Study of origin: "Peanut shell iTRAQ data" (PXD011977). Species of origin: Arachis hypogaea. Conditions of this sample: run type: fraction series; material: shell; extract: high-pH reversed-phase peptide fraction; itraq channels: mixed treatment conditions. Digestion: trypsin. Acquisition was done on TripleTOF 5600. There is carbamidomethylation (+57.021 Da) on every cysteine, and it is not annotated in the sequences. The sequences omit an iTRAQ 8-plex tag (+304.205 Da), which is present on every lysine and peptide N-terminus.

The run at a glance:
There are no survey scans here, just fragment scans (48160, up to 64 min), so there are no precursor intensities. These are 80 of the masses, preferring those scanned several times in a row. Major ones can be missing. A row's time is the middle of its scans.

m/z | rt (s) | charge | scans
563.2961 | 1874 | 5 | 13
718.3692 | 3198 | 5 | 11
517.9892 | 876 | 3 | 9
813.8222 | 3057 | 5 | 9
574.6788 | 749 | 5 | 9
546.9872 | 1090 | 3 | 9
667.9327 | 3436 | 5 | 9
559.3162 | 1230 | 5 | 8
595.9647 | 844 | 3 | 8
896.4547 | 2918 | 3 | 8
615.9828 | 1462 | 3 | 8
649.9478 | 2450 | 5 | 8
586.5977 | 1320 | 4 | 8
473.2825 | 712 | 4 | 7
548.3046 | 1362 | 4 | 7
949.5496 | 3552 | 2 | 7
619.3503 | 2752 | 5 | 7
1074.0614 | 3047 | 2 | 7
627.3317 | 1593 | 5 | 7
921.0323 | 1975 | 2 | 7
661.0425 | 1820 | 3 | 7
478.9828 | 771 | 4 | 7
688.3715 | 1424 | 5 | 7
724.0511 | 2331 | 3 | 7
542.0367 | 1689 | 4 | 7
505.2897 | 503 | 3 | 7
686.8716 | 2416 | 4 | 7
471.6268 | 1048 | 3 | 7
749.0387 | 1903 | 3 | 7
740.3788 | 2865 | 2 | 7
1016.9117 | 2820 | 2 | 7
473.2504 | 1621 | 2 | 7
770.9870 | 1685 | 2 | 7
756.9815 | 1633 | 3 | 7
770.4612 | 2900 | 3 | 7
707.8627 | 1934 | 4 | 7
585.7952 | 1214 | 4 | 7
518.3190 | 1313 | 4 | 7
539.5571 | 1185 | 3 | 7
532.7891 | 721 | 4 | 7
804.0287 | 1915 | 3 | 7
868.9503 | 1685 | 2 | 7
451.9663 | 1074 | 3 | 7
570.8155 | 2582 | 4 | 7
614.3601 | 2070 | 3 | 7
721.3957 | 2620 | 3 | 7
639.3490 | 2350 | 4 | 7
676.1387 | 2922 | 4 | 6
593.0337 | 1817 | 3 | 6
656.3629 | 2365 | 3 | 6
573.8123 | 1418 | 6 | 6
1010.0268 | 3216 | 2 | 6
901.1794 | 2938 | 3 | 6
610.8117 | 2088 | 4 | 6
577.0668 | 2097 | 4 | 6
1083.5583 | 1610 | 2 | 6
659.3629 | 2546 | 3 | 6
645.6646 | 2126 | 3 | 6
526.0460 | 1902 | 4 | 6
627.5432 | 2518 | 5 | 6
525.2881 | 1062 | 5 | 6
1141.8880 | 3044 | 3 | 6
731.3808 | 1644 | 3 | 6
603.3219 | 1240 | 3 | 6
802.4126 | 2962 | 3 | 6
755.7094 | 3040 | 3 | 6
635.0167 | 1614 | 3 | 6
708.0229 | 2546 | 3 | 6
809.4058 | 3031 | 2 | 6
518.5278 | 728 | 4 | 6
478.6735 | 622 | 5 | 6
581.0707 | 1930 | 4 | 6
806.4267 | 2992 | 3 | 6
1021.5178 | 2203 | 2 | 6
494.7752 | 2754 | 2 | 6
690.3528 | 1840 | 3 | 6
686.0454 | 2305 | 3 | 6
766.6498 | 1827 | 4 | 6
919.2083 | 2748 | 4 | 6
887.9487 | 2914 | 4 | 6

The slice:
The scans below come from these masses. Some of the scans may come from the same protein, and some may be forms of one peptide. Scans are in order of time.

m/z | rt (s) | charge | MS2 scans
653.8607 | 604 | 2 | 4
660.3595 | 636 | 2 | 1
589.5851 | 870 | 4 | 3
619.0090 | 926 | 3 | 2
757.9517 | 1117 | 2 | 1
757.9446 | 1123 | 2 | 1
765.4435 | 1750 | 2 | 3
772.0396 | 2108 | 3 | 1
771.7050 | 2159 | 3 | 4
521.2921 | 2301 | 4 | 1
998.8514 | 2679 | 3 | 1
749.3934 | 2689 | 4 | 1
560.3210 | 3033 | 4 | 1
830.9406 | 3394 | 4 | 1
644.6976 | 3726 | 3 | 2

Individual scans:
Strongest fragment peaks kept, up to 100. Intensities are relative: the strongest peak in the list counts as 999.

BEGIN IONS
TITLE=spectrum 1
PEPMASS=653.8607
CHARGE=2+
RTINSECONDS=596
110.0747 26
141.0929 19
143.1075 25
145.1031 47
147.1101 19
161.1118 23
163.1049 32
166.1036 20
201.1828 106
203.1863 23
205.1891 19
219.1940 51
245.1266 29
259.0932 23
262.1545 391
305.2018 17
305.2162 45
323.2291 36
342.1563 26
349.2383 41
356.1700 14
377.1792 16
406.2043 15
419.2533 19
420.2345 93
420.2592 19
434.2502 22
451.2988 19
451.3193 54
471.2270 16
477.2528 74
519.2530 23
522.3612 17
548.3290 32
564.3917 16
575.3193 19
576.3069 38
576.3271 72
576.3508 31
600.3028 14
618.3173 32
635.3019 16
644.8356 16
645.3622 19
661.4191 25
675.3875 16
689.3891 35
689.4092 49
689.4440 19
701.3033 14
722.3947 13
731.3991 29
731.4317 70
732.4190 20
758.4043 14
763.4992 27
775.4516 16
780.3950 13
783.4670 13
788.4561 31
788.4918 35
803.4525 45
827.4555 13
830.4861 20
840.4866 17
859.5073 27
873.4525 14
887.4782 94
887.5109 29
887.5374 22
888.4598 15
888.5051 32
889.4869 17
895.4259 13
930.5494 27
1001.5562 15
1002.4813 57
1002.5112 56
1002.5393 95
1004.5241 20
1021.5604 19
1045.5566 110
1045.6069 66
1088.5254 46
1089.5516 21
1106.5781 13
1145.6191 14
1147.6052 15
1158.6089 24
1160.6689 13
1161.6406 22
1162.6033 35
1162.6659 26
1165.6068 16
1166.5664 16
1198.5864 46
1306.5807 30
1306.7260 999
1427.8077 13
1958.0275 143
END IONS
Plausible peptides: {"DGVIVAADSR": "99%"}
Identified fragments: 262.1545 [y2], 377.1792 [y3], 519.2530 [y5], 618.3173 [y6], 731.3991 [y7], 830.4861 [y8], 887.4782 [y9], 420.2345 [b1], 477.2528 [b2], 576.3271 [b3], 689.4092 [b4], 788.4918 [b5], 859.5073 [b6], 930.5494 [b7], 1045.5566 [b8], 245.1266 [y2-NH3], 600.3028 [y6-H2O], 548.3290 [a3], 661.4191 [a4], 645.3622 [prec-NH3 2+], 1306.7260 [prec]

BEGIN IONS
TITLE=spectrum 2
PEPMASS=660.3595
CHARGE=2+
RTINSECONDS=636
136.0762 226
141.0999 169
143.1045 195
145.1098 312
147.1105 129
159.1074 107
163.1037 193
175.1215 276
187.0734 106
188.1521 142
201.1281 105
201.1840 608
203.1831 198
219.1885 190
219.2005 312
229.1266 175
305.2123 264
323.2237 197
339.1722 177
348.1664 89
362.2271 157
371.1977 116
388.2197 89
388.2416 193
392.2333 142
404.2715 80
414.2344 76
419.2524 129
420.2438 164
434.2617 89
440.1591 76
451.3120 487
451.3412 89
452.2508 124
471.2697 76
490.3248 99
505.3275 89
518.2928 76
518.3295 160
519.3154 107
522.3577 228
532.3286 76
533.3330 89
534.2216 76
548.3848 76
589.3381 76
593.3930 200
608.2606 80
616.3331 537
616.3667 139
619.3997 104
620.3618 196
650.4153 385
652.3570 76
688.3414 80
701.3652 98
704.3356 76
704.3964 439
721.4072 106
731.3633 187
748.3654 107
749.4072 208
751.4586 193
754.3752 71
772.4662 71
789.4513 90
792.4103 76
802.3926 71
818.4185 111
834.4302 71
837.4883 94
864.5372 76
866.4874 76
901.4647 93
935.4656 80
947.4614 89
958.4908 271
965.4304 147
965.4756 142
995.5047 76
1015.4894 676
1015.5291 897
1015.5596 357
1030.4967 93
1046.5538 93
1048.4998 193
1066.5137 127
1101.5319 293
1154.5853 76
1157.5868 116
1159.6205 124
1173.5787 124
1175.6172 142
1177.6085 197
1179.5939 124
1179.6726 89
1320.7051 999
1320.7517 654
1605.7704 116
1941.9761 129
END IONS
Plausible peptides: {"GGVADVEAAAR": "99%"}
Identified fragments: 175.1215 [y1], 616.3331 [y6], 731.3633 [y7], 802.3926 [y8], 901.4647 [y9], 958.4908 [y10], 362.2271 [b1], 419.2524 [b2], 518.3295 [b3], 704.3964 [b5], 229.1266 [y2-NH3], 371.1977 [y4-NH3], 490.3248 [a3], 305.2123 [tag ion]

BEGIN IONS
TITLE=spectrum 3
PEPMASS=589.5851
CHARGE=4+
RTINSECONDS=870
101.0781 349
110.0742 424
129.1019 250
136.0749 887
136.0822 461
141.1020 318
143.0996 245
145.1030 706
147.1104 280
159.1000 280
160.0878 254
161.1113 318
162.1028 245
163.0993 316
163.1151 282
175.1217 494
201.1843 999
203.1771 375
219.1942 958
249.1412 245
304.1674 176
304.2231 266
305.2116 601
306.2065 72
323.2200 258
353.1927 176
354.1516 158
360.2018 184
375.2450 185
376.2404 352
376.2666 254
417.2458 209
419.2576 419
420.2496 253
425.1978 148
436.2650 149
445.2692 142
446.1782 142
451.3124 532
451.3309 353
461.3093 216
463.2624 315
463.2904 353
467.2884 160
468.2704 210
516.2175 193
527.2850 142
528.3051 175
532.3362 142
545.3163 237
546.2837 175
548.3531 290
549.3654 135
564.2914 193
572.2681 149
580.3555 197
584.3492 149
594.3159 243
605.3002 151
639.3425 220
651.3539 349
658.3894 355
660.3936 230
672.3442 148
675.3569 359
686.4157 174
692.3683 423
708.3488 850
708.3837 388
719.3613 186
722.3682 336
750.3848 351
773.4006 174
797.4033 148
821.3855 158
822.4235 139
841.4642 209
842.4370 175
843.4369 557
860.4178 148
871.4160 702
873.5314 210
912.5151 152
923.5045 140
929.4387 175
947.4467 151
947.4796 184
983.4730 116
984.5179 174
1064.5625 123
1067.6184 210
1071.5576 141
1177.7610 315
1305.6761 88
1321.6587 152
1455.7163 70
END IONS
Plausible peptides: {"ASMGGYISSQSVKK": "90%"}
Identified fragments: 451.3124 [y1], 686.4157 [y7 2+], 463.2904 [b2], 594.3159 [b3], 651.3539 [b4], 871.4160 [b6], 984.5179 [b7], 1071.5576 [b8], 445.2692 [b2-H2O], 1455.7163 [b12-NH3], 843.4369 [a6], 136.0749 [immonium Y], 305.2116 [tag ion]

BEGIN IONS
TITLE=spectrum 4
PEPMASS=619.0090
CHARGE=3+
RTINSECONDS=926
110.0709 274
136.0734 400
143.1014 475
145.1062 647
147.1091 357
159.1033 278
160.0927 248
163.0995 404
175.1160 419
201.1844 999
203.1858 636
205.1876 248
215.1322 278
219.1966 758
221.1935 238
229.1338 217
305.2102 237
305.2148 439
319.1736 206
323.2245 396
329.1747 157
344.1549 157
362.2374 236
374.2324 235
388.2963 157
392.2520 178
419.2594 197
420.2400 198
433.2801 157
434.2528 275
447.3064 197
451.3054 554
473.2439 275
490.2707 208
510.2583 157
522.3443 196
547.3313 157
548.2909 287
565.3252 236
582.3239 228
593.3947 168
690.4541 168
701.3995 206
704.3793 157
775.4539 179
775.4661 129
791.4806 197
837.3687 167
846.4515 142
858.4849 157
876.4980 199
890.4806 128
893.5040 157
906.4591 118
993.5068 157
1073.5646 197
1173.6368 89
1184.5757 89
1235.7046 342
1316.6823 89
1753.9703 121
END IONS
Plausible peptides: unknown

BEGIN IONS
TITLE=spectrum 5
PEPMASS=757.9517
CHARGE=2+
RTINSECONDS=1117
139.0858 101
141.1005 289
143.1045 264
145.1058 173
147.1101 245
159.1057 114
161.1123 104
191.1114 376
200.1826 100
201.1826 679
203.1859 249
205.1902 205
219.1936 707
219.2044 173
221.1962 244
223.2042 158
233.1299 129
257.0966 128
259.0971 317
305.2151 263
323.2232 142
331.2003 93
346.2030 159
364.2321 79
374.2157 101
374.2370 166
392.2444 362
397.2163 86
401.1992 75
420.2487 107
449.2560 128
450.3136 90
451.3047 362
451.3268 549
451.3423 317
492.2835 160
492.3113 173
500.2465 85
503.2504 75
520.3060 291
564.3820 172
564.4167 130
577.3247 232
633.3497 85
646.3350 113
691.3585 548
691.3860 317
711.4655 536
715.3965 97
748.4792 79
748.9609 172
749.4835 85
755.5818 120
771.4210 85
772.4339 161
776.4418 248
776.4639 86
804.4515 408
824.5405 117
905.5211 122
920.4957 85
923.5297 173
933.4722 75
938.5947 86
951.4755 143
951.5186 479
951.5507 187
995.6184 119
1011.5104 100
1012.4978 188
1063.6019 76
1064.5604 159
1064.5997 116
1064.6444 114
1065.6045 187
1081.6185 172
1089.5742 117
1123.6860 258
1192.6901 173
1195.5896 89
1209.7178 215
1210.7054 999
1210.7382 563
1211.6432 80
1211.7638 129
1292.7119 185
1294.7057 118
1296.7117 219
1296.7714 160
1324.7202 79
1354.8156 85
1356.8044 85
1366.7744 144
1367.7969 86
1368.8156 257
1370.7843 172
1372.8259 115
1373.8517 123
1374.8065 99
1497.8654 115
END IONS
Plausible peptides: {"SGAGNIFIK": "99%"}
Identified fragments: 451.3268 [y1], 711.4655 [y3], 824.5405 [y4], 938.5947 [y5], 995.6184 [y6], 1123.6860 [y8], 392.2444 [b1], 520.3060 [b3], 577.3247 [b4], 691.3585 [b5], 804.4515 [b6], 951.5186 [b7], 1064.5997 [b8], 492.3113 [a3], 923.5297 [a7], 748.9609 [prec-H2O 2+], 305.2151 [tag ion]

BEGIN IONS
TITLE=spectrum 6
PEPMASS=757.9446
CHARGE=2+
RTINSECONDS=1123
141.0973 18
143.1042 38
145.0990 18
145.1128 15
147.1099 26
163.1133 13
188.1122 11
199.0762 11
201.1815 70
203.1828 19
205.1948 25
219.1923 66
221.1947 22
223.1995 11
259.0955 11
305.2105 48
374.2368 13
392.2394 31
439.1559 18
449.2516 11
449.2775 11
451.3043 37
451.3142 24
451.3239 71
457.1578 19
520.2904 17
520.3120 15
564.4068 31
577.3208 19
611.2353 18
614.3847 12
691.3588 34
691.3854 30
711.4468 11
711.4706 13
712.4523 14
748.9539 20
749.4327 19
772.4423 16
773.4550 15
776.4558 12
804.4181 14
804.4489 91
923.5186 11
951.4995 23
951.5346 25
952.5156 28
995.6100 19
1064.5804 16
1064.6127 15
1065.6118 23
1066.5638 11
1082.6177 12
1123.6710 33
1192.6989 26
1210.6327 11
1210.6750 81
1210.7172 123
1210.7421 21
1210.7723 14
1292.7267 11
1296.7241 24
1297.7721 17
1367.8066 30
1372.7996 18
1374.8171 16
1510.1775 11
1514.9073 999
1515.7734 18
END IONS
The same precursor as scan 5 and at about the same time. Recurring here: that scan's b4, b5, b6, b7, b8, y3, y6 and y8.
Plausible peptides: {"SGAGNIFIK": "90%"}
Identified fragments: 451.3142 [y1], 564.4068 [y2], 711.4706 [y3], 995.6100 [y6], 1123.6710 [y8], 392.2394 [b1], 520.3120 [b3], 577.3208 [b4], 691.3588 [b5], 804.4489 [b6], 951.5346 [b7], 1064.6127 [b8], 776.4558 [a6], 923.5186 [a7], 748.9539 [prec-H2O 2+], 1514.9073 [prec], 305.2105 [tag ion]

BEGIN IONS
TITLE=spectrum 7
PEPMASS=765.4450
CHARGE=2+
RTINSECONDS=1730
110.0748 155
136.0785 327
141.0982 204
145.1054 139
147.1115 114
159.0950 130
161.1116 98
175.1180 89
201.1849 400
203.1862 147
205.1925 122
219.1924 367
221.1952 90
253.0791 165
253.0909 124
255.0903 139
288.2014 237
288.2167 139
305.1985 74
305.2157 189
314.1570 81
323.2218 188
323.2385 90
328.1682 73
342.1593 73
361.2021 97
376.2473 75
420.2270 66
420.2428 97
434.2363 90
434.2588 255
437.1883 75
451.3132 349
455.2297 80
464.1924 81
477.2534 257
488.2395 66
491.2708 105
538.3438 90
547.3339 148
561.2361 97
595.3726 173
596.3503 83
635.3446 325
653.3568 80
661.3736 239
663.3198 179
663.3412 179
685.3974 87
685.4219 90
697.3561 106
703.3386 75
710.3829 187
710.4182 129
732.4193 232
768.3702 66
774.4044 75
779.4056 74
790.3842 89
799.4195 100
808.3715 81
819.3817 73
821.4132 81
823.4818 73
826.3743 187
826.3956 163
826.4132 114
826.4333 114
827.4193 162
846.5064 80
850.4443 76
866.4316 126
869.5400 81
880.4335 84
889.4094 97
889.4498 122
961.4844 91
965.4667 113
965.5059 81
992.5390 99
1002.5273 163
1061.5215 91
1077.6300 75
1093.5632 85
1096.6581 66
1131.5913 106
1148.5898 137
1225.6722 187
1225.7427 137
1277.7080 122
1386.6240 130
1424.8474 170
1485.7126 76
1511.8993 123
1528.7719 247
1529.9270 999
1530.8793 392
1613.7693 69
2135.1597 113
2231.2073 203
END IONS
Plausible peptides: {"ELNAIFSK": "90%"}
Identified fragments: 451.3132 [y1], 538.3438 [y2], 685.4219 [y3], 869.5400 [y5], 1096.6581 [y7], 434.2588 [b1], 547.3339 [b2], 661.3736 [b3], 732.4193 [b4]

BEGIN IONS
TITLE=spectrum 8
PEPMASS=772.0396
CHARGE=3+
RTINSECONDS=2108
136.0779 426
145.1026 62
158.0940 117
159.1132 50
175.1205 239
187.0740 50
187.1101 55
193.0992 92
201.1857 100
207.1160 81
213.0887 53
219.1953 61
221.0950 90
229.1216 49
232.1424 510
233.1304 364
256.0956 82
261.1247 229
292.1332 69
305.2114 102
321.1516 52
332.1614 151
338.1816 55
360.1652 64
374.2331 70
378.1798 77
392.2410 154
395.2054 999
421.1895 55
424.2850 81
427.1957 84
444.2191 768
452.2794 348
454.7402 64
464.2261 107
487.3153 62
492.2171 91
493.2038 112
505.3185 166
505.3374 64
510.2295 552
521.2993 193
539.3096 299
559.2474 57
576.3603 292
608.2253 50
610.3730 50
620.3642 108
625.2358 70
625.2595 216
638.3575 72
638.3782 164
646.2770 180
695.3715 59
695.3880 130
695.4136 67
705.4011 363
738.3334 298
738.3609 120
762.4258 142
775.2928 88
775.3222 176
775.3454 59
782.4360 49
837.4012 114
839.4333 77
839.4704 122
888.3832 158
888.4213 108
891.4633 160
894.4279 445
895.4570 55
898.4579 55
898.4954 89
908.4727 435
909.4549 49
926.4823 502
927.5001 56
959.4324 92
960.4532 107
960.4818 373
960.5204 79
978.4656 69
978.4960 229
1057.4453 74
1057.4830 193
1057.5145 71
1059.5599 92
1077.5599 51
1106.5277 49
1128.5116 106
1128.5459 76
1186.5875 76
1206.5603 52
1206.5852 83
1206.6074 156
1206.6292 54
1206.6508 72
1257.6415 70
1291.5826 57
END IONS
Plausible peptides: {"FSVGSGSPYAYGVLDN(deam)GYR": "99%"}
Identified fragments: 175.1205 [y1], 338.1816 [y2], 395.2054 [y3], 510.2295 [y4], 625.2595 [y5], 738.3334 [y6], 837.4012 [y7], 894.4279 [y8], 1057.4830 [y9], 1128.5459 [y10], 1291.5826 [y11], 888.4213 [y17 2+], 452.2794 [b1], 539.3096 [b2], 638.3782 [b3], 695.4136 [b4], 782.4360 [b5], 839.4704 [b6], 926.4823 [b7], 1186.5875 [b9], 1257.6415 [b10], 158.0940 [y1-NH3], 321.1516 [y2-NH3], 378.1798 [y3-NH3], 492.2171 [y4-H2O], 493.2038 [y4-NH3], 608.2253 [y5-NH3], 521.2993 [b2-H2O], 620.3642 [b3-H2O], 908.4727 [b7-H2O], 424.2850 [a1], 898.4954 [a7], 261.1247 [internal-PY], 332.1614 [internal-PYA], 136.0779 [immonium Y], 305.2114 [tag ion]

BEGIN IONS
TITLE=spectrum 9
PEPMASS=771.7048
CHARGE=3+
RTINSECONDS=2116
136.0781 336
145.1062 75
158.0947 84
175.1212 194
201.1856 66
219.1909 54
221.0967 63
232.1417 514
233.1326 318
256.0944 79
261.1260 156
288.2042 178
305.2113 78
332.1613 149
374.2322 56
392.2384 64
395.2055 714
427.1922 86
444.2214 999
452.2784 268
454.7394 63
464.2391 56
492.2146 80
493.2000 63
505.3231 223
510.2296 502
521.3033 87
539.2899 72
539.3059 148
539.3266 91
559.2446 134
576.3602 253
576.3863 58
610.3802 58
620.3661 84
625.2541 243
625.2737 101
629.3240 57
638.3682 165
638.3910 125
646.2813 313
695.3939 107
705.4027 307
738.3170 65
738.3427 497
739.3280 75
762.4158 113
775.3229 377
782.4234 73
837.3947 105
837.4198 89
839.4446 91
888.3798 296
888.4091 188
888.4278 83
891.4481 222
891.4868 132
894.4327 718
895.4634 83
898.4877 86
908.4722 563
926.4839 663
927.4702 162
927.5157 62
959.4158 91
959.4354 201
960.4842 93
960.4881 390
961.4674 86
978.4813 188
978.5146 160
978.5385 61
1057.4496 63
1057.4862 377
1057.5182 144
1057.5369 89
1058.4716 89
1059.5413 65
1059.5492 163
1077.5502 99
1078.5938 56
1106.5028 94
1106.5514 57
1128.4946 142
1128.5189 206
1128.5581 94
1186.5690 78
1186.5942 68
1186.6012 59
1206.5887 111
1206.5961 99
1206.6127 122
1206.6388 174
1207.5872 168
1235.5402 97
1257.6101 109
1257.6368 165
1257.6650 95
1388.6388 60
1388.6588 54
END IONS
Compared with scan 8, this peptide measures about 1.00 Da lighter. Recurring here: scan 8's b2, b3, b5, b7, b9, b10, y1 and y3.
Plausible peptides: {"FSVGSGSPYAYGVLDNGYR": "90%"}
Identified fragments: 175.1212 [y1], 395.2055 [y3], 452.2784 [b1], 539.3059 [b2], 638.3910 [b3], 695.3939 [b4], 782.4234 [b5], 839.4446 [b6], 926.4839 [b7], 1186.6012 [b9], 1257.6368 [b10], 158.0947 [y1-NH3], 492.2146 [y4-NH3], 521.3033 [b2-H2O], 620.3661 [b3-H2O], 908.4722 [b7-H2O], 610.3802 [a3], 898.4877 [a7], 332.1613 [internal-PYA], 136.0781 [immonium Y], 305.2113 [tag ion]
Looks chimeric with: SLAEGESVEFAIESDPDGR, 3+, precursor 771.37. Ions: 444.2214 [y4], 505.3231 [b2], 559.2446 [y5], 576.3602 [b3], 705.4027 [b4], 775.3229 [y7], 959.4354 [y9], 1106.5028 [y10], 1206.6127 [b9], 1235.5402 [y11]

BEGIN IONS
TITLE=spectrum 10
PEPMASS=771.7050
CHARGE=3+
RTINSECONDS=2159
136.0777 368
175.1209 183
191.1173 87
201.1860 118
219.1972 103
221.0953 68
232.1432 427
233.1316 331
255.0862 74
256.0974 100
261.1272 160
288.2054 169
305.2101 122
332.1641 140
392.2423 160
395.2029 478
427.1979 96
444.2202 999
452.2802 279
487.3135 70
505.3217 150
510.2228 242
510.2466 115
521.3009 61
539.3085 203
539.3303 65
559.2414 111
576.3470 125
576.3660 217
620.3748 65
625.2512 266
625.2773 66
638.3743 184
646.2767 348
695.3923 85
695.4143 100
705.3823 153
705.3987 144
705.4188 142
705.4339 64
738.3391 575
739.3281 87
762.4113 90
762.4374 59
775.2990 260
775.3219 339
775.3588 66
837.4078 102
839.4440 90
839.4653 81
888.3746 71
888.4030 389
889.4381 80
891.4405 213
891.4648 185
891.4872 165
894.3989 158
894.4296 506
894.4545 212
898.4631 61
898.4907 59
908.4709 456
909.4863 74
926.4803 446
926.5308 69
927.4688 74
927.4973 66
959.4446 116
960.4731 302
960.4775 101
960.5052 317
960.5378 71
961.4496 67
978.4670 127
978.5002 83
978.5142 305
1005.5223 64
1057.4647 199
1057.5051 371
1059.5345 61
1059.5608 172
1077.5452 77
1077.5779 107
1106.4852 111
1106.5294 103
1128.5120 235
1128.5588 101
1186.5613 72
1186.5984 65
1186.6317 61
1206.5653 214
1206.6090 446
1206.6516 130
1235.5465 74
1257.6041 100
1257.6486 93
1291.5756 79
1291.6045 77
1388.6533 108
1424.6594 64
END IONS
Plausible peptides: {"SLAEGESVEFAIESDPDGR as its M+1 isotope": "90%", "FSVGSGSPYAYGVLDNGYR": "5%"}
Different peptides fit this precursor.
Identified fragments (first sequence): 175.1209 [y1], 232.1432 [y2], 444.2202 [y4], 559.2414 [y5], 646.2767 [y6], 775.3219 [y7], 888.4030 [y8], 959.4446 [y9], 1106.5294 [y10], 1235.5465 [y11], 392.2423 [b1], 505.3217 [b2], 576.3660 [b3], 705.3987 [b4], 762.4374 [b5], 891.4648 [b6], 978.5002 [b7], 1077.5779 [b8], 1206.6090 [b9], 427.1979 [y4-NH3], 487.3135 [b2-H2O], 960.5052 [b7-H2O], 1059.5608 [b8-H2O], 305.2101 [tag ion]

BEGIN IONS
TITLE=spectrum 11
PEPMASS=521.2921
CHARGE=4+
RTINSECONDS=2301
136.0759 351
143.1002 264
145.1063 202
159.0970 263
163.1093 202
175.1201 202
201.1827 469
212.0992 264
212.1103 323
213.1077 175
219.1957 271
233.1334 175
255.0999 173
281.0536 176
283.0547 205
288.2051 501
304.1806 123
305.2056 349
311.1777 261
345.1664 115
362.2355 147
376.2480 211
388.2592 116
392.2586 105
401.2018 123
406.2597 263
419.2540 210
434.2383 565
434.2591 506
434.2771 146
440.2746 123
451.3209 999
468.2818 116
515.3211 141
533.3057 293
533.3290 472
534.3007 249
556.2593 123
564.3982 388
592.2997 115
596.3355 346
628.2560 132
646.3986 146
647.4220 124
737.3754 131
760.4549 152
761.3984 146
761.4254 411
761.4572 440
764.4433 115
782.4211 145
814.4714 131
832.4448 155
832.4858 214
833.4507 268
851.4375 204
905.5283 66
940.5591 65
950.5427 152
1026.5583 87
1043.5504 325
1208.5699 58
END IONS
Plausible peptides: {"EVLDAPNVMNMIK": "99%"}
Identified fragments: 451.3209 [y1], 564.3982 [y2], 434.2591 [b1], 533.3290 [b2], 646.3986 [b3], 761.4254 [b4], 832.4858 [b5], 1043.5504 [b7], 515.3211 [b2-H2O], 814.4714 [b5-H2O], 1026.5583 [b7-NH3], 406.2597 [a1]

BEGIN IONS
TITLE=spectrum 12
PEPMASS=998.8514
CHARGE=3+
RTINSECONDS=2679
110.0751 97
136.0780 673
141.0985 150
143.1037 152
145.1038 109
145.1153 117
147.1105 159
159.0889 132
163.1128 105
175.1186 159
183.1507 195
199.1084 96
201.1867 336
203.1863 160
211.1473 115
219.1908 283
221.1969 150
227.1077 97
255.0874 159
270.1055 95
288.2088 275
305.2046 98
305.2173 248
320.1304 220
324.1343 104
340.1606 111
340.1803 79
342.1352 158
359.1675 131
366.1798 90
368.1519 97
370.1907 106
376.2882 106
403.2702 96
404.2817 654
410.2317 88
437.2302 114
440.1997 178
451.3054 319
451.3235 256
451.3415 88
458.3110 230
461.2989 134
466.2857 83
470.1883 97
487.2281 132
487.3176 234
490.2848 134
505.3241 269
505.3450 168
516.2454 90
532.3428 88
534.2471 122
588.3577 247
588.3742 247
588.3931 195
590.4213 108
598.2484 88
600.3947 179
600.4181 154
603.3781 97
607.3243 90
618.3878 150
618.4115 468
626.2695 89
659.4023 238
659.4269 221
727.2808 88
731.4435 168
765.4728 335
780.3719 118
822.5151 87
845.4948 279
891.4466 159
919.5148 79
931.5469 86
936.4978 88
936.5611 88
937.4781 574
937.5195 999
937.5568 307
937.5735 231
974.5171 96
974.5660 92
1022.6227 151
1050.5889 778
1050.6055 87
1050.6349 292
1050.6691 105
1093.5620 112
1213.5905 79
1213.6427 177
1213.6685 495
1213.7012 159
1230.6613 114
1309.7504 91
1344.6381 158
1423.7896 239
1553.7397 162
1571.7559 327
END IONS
Plausible peptides: {"VTIFGDIYPLPEDQQEWAHK": "99%"}
Identified fragments: 451.3235 [y1], 588.3742 [y2], 659.4023 [y3], 845.4948 [y4], 974.5171 [y5], 1230.6613 [y7], 1571.7559 [y10], 891.4466 [y12 2+], 404.2817 [b1], 505.3241 [b2], 618.4115 [b3], 765.4728 [b4], 822.5151 [b5], 937.5195 [b6], 1050.6055 [b7], 1213.6685 [b8], 1423.7896 [b10], 1213.6427 [y7-NH3], 607.3243 [y7-NH3 2+], 1553.7397 [y10-H2O], 487.3176 [b2-H2O], 600.3947 [b3-H2O], 919.5148 [b6-H2O], 376.2882 [a1], 590.4213 [a3], 470.1883 [internal-PEDQ], 727.2808 [internal-PEDQQE], 136.0780 [immonium Y], 159.0889 [immonium W]

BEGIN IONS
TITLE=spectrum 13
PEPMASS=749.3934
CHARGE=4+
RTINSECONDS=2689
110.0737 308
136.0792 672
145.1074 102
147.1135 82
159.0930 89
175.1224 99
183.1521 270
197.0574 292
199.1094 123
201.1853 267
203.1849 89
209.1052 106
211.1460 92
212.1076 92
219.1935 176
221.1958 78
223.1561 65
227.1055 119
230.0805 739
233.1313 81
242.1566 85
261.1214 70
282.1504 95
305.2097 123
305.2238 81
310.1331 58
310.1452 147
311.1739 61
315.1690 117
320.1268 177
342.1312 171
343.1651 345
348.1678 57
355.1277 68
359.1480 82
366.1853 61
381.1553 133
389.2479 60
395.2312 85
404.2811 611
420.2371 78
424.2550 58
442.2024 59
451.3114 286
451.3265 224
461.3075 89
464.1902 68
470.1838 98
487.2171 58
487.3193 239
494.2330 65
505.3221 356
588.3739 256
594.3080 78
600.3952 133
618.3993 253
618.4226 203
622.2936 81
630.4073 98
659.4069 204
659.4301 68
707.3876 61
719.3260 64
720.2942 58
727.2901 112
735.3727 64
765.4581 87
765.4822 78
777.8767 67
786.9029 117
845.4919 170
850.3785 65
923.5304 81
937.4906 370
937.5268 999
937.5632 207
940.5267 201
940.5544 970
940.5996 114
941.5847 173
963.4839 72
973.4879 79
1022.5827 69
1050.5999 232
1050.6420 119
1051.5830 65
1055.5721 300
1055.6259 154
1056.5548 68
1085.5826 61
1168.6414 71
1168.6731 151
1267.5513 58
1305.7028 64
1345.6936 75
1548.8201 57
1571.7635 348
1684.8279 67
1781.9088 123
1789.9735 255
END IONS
The same neutral mass as scan 12, in a different charge state and at about the same time. Shared peaks include scan 12's b3, b4, b6, b7, y2, y3, y4 and y10.
Plausible peptides: {"VTIFGDIYPLPEDQQEWAHK": "99%"}
Identified fragments: 451.3114 [y1], 588.3739 [y2], 659.4069 [y3], 845.4919 [y4], 1345.6936 [y8], 1571.7635 [y10], 1684.8279 [y11], 1781.9088 [y12], 404.2811 [b1], 505.3221 [b2], 618.4226 [b3], 765.4822 [b4], 937.5268 [b6], 1050.5999 [b7], 1085.5826 [y6-NH3], 777.8767 [y10-NH3 2+], 487.3193 [b2-H2O], 600.3952 [b3-H2O], 470.1838 [internal-PEDQ], 727.2901 [internal-PEDQQE], 110.0737 [immonium H], 159.0930 [immonium W], 305.2097 [tag ion]

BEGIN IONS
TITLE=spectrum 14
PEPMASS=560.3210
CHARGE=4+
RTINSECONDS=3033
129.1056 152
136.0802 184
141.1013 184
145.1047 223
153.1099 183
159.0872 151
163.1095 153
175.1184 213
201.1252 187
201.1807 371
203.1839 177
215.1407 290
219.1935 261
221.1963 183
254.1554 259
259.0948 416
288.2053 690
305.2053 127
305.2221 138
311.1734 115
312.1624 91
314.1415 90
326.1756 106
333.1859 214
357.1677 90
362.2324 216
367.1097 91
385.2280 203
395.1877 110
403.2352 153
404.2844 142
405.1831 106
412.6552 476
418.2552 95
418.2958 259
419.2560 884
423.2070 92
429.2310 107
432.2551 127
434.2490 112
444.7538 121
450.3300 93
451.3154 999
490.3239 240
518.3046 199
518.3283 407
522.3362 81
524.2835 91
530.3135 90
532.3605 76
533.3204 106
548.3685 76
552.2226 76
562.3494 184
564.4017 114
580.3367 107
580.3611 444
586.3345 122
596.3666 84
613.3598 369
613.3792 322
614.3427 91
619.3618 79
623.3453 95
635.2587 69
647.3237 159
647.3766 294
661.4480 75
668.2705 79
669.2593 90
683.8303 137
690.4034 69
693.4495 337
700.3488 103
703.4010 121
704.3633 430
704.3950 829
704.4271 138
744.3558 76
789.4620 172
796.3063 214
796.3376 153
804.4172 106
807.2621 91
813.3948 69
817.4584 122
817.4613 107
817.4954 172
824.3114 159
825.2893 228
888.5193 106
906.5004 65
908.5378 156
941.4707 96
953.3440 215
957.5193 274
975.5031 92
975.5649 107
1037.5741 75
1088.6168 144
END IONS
Plausible peptides: {"GGVEGIASLLETNLEK": "99%"}
Identified fragments: 451.3154 [y1], 580.3611 [y2], 693.4495 [y3], 908.5378 [y5], 1037.5741 [y6], 362.2324 [b1], 419.2560 [b2], 518.3283 [b3], 647.3766 [b4], 704.3950 [b5], 817.4613 [b6], 888.5193 [b7], 1088.6168 [b9], 562.3494 [y2-H2O], 789.4620 [y4-H2O], 957.5193 [b8-H2O], 490.3239 [a3]

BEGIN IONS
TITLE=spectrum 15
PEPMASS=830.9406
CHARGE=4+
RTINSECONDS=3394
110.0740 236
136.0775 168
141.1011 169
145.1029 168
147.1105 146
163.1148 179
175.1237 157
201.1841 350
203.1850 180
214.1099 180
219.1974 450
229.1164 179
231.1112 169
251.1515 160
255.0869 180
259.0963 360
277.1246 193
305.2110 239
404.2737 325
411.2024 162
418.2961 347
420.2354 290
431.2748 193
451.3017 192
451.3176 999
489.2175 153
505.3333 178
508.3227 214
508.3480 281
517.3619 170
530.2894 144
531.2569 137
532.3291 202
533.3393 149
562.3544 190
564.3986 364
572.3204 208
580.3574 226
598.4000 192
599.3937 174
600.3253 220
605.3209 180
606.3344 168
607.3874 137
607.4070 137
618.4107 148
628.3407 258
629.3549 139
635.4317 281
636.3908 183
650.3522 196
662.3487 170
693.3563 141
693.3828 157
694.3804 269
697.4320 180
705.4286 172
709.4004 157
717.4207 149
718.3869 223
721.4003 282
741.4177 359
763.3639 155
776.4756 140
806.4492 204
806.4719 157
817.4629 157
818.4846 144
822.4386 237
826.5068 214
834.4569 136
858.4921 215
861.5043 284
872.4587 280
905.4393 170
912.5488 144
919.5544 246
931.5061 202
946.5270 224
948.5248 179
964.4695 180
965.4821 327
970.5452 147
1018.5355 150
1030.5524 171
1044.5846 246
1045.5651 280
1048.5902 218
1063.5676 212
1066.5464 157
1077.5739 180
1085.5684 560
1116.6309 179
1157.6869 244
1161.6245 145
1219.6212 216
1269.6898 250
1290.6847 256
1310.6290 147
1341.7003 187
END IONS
Plausible peptides: {"VTGMLLEM(ox)DQTEVLHLLESPEALK": "98%"}
Identified fragments: 451.3176 [y1], 564.3986 [y2], 635.4317 [y3], 431.2748 [y5 2+], 1063.5676 [y16 2+], 709.4004 [y16 3+], 404.2737 [b1], 505.3333 [b2], 562.3544 [b3], 693.3828 [b4], 806.4719 [b5], 919.5544 [b6], 1048.5902 [b7], 618.4107 [y3-NH3], 818.4846 [y12-NH3 2+], 110.0740 [immonium H], 305.2110 [tag ion]

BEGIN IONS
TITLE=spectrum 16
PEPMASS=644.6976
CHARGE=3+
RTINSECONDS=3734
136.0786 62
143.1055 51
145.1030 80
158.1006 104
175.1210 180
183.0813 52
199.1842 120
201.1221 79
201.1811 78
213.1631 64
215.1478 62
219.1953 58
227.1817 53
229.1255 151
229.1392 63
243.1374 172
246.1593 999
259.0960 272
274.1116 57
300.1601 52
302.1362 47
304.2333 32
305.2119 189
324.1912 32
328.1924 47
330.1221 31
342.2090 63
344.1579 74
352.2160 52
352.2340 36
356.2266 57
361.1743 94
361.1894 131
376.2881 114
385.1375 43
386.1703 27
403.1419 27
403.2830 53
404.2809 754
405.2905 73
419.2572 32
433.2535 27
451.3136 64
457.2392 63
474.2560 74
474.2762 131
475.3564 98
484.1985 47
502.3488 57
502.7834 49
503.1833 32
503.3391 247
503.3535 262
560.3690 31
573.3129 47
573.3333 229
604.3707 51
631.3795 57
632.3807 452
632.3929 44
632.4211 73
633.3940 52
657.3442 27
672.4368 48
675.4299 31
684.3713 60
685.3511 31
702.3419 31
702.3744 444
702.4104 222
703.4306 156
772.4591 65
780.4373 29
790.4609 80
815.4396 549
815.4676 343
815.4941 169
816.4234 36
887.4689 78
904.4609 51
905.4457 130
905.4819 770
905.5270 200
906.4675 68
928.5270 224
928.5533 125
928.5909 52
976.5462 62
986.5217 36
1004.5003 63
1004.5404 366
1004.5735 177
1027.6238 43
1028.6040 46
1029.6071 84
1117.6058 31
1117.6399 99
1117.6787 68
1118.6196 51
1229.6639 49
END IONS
Plausible peptides: {"VVEASDVILEVLDAR": "99%"}
Identified fragments: 175.1210 [y1], 246.1593 [y2], 361.1894 [y3], 474.2762 [y4], 573.3333 [y5], 702.3744 [y6], 815.4676 [y7], 928.5533 [y8], 1027.6238 [y9], 1229.6639 [y11], 404.2809 [b1], 503.3535 [b2], 632.3929 [b3], 703.4306 [b4], 790.4609 [b5], 905.4819 [b6], 1004.5404 [b7], 1117.6399 [b8], 229.1255 [y2-NH3], 344.1579 [y3-NH3], 457.2392 [y4-NH3], 684.3713 [y6-H2O], 685.3511 [y6-NH3], 772.4591 [b5-H2O], 887.4689 [b6-H2O], 376.2881 [a1], 475.3564 [a2], 302.1362 [internal-SDV], 305.2119 [tag ion]

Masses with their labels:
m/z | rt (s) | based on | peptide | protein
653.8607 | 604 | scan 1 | DGVIVAADSR | proteasome endopeptidase complex (A0A445C227)
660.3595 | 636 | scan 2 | GGVADVEAAAR | CP-type G domain-containing protein (A0A444XU96)
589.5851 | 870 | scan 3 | ASMGGYISSQSVKK | proteasome endopeptidase complex (A0A445C227)
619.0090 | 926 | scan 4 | no label | -
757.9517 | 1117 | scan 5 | SGAGNIFIK | Polyadenylate-binding protein (A0A444X3D0)
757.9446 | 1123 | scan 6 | SGAGNIFIK | Polyadenylate-binding protein (A0A444X3D0)
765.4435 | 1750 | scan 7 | ELNAIFSK | CREG-like beta-barrel domain-containing protein (A0A445BQS4)
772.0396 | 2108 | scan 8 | FSVGSGSPYAYGVLDN(deam)GYR | proteasome endopeptidase complex (A0A445C227)
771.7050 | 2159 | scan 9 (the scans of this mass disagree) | FSVGSGSPYAYGVLDNGYR | proteasome endopeptidase complex (A0A445C227)
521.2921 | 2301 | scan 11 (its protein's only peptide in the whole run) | EVLDAPNVMNMIK | Protein pelota homolog (A0A445BJB4) (rests on one peptide)
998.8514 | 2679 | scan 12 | VTIFGDIYPLPEDQQEWAHK | CREG-like beta-barrel domain-containing protein (A0A445BQS4)
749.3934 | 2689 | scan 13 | VTIFGDIYPLPEDQQEWAHK | CREG-like beta-barrel domain-containing protein (A0A445BQS4)
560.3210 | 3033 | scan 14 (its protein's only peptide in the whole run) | GGVEGIASLLETNLEK | Calcium-transporting ATPase (A0A445ENU4) (rests on one peptide)
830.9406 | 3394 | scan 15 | VTGMLLEM(ox)DQTEVLHLLESPEALK | Polyadenylate-binding protein (A0A444X3D0)
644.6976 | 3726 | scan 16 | VVEASDVILEVLDAR | CP-type G domain-containing protein (A0A444XU96)

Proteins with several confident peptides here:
- Scans 1, 3, 8 and 9: 3 peptides of proteasome endopeptidase complex (Ahy_A08g041240, A0A445C227). These scans cover residues 887-910 and 1003-1021 of its 1094 residues.
- Scans 2 and 16: 2 peptides of CP-type G domain-containing protein (Ahy_B09g099618, A0A444XU96). These scans cover residues 137-151 and 405-415 of its 613 residues.
- Scans 5, 6 and 15: 2 peptides of Polyadenylate-binding protein (Ahy_B10g103251, A0A444X3D0). These scans cover residues 116-124 and 592-615 of its 652 residues.
- Scans 7, 12 and 13: 2 peptides of CREG-like beta-barrel domain-containing protein (Ahy_A09g046739, A0A445BQS4). These scans cover residues 324-343 and 407-414 of its 487 residues.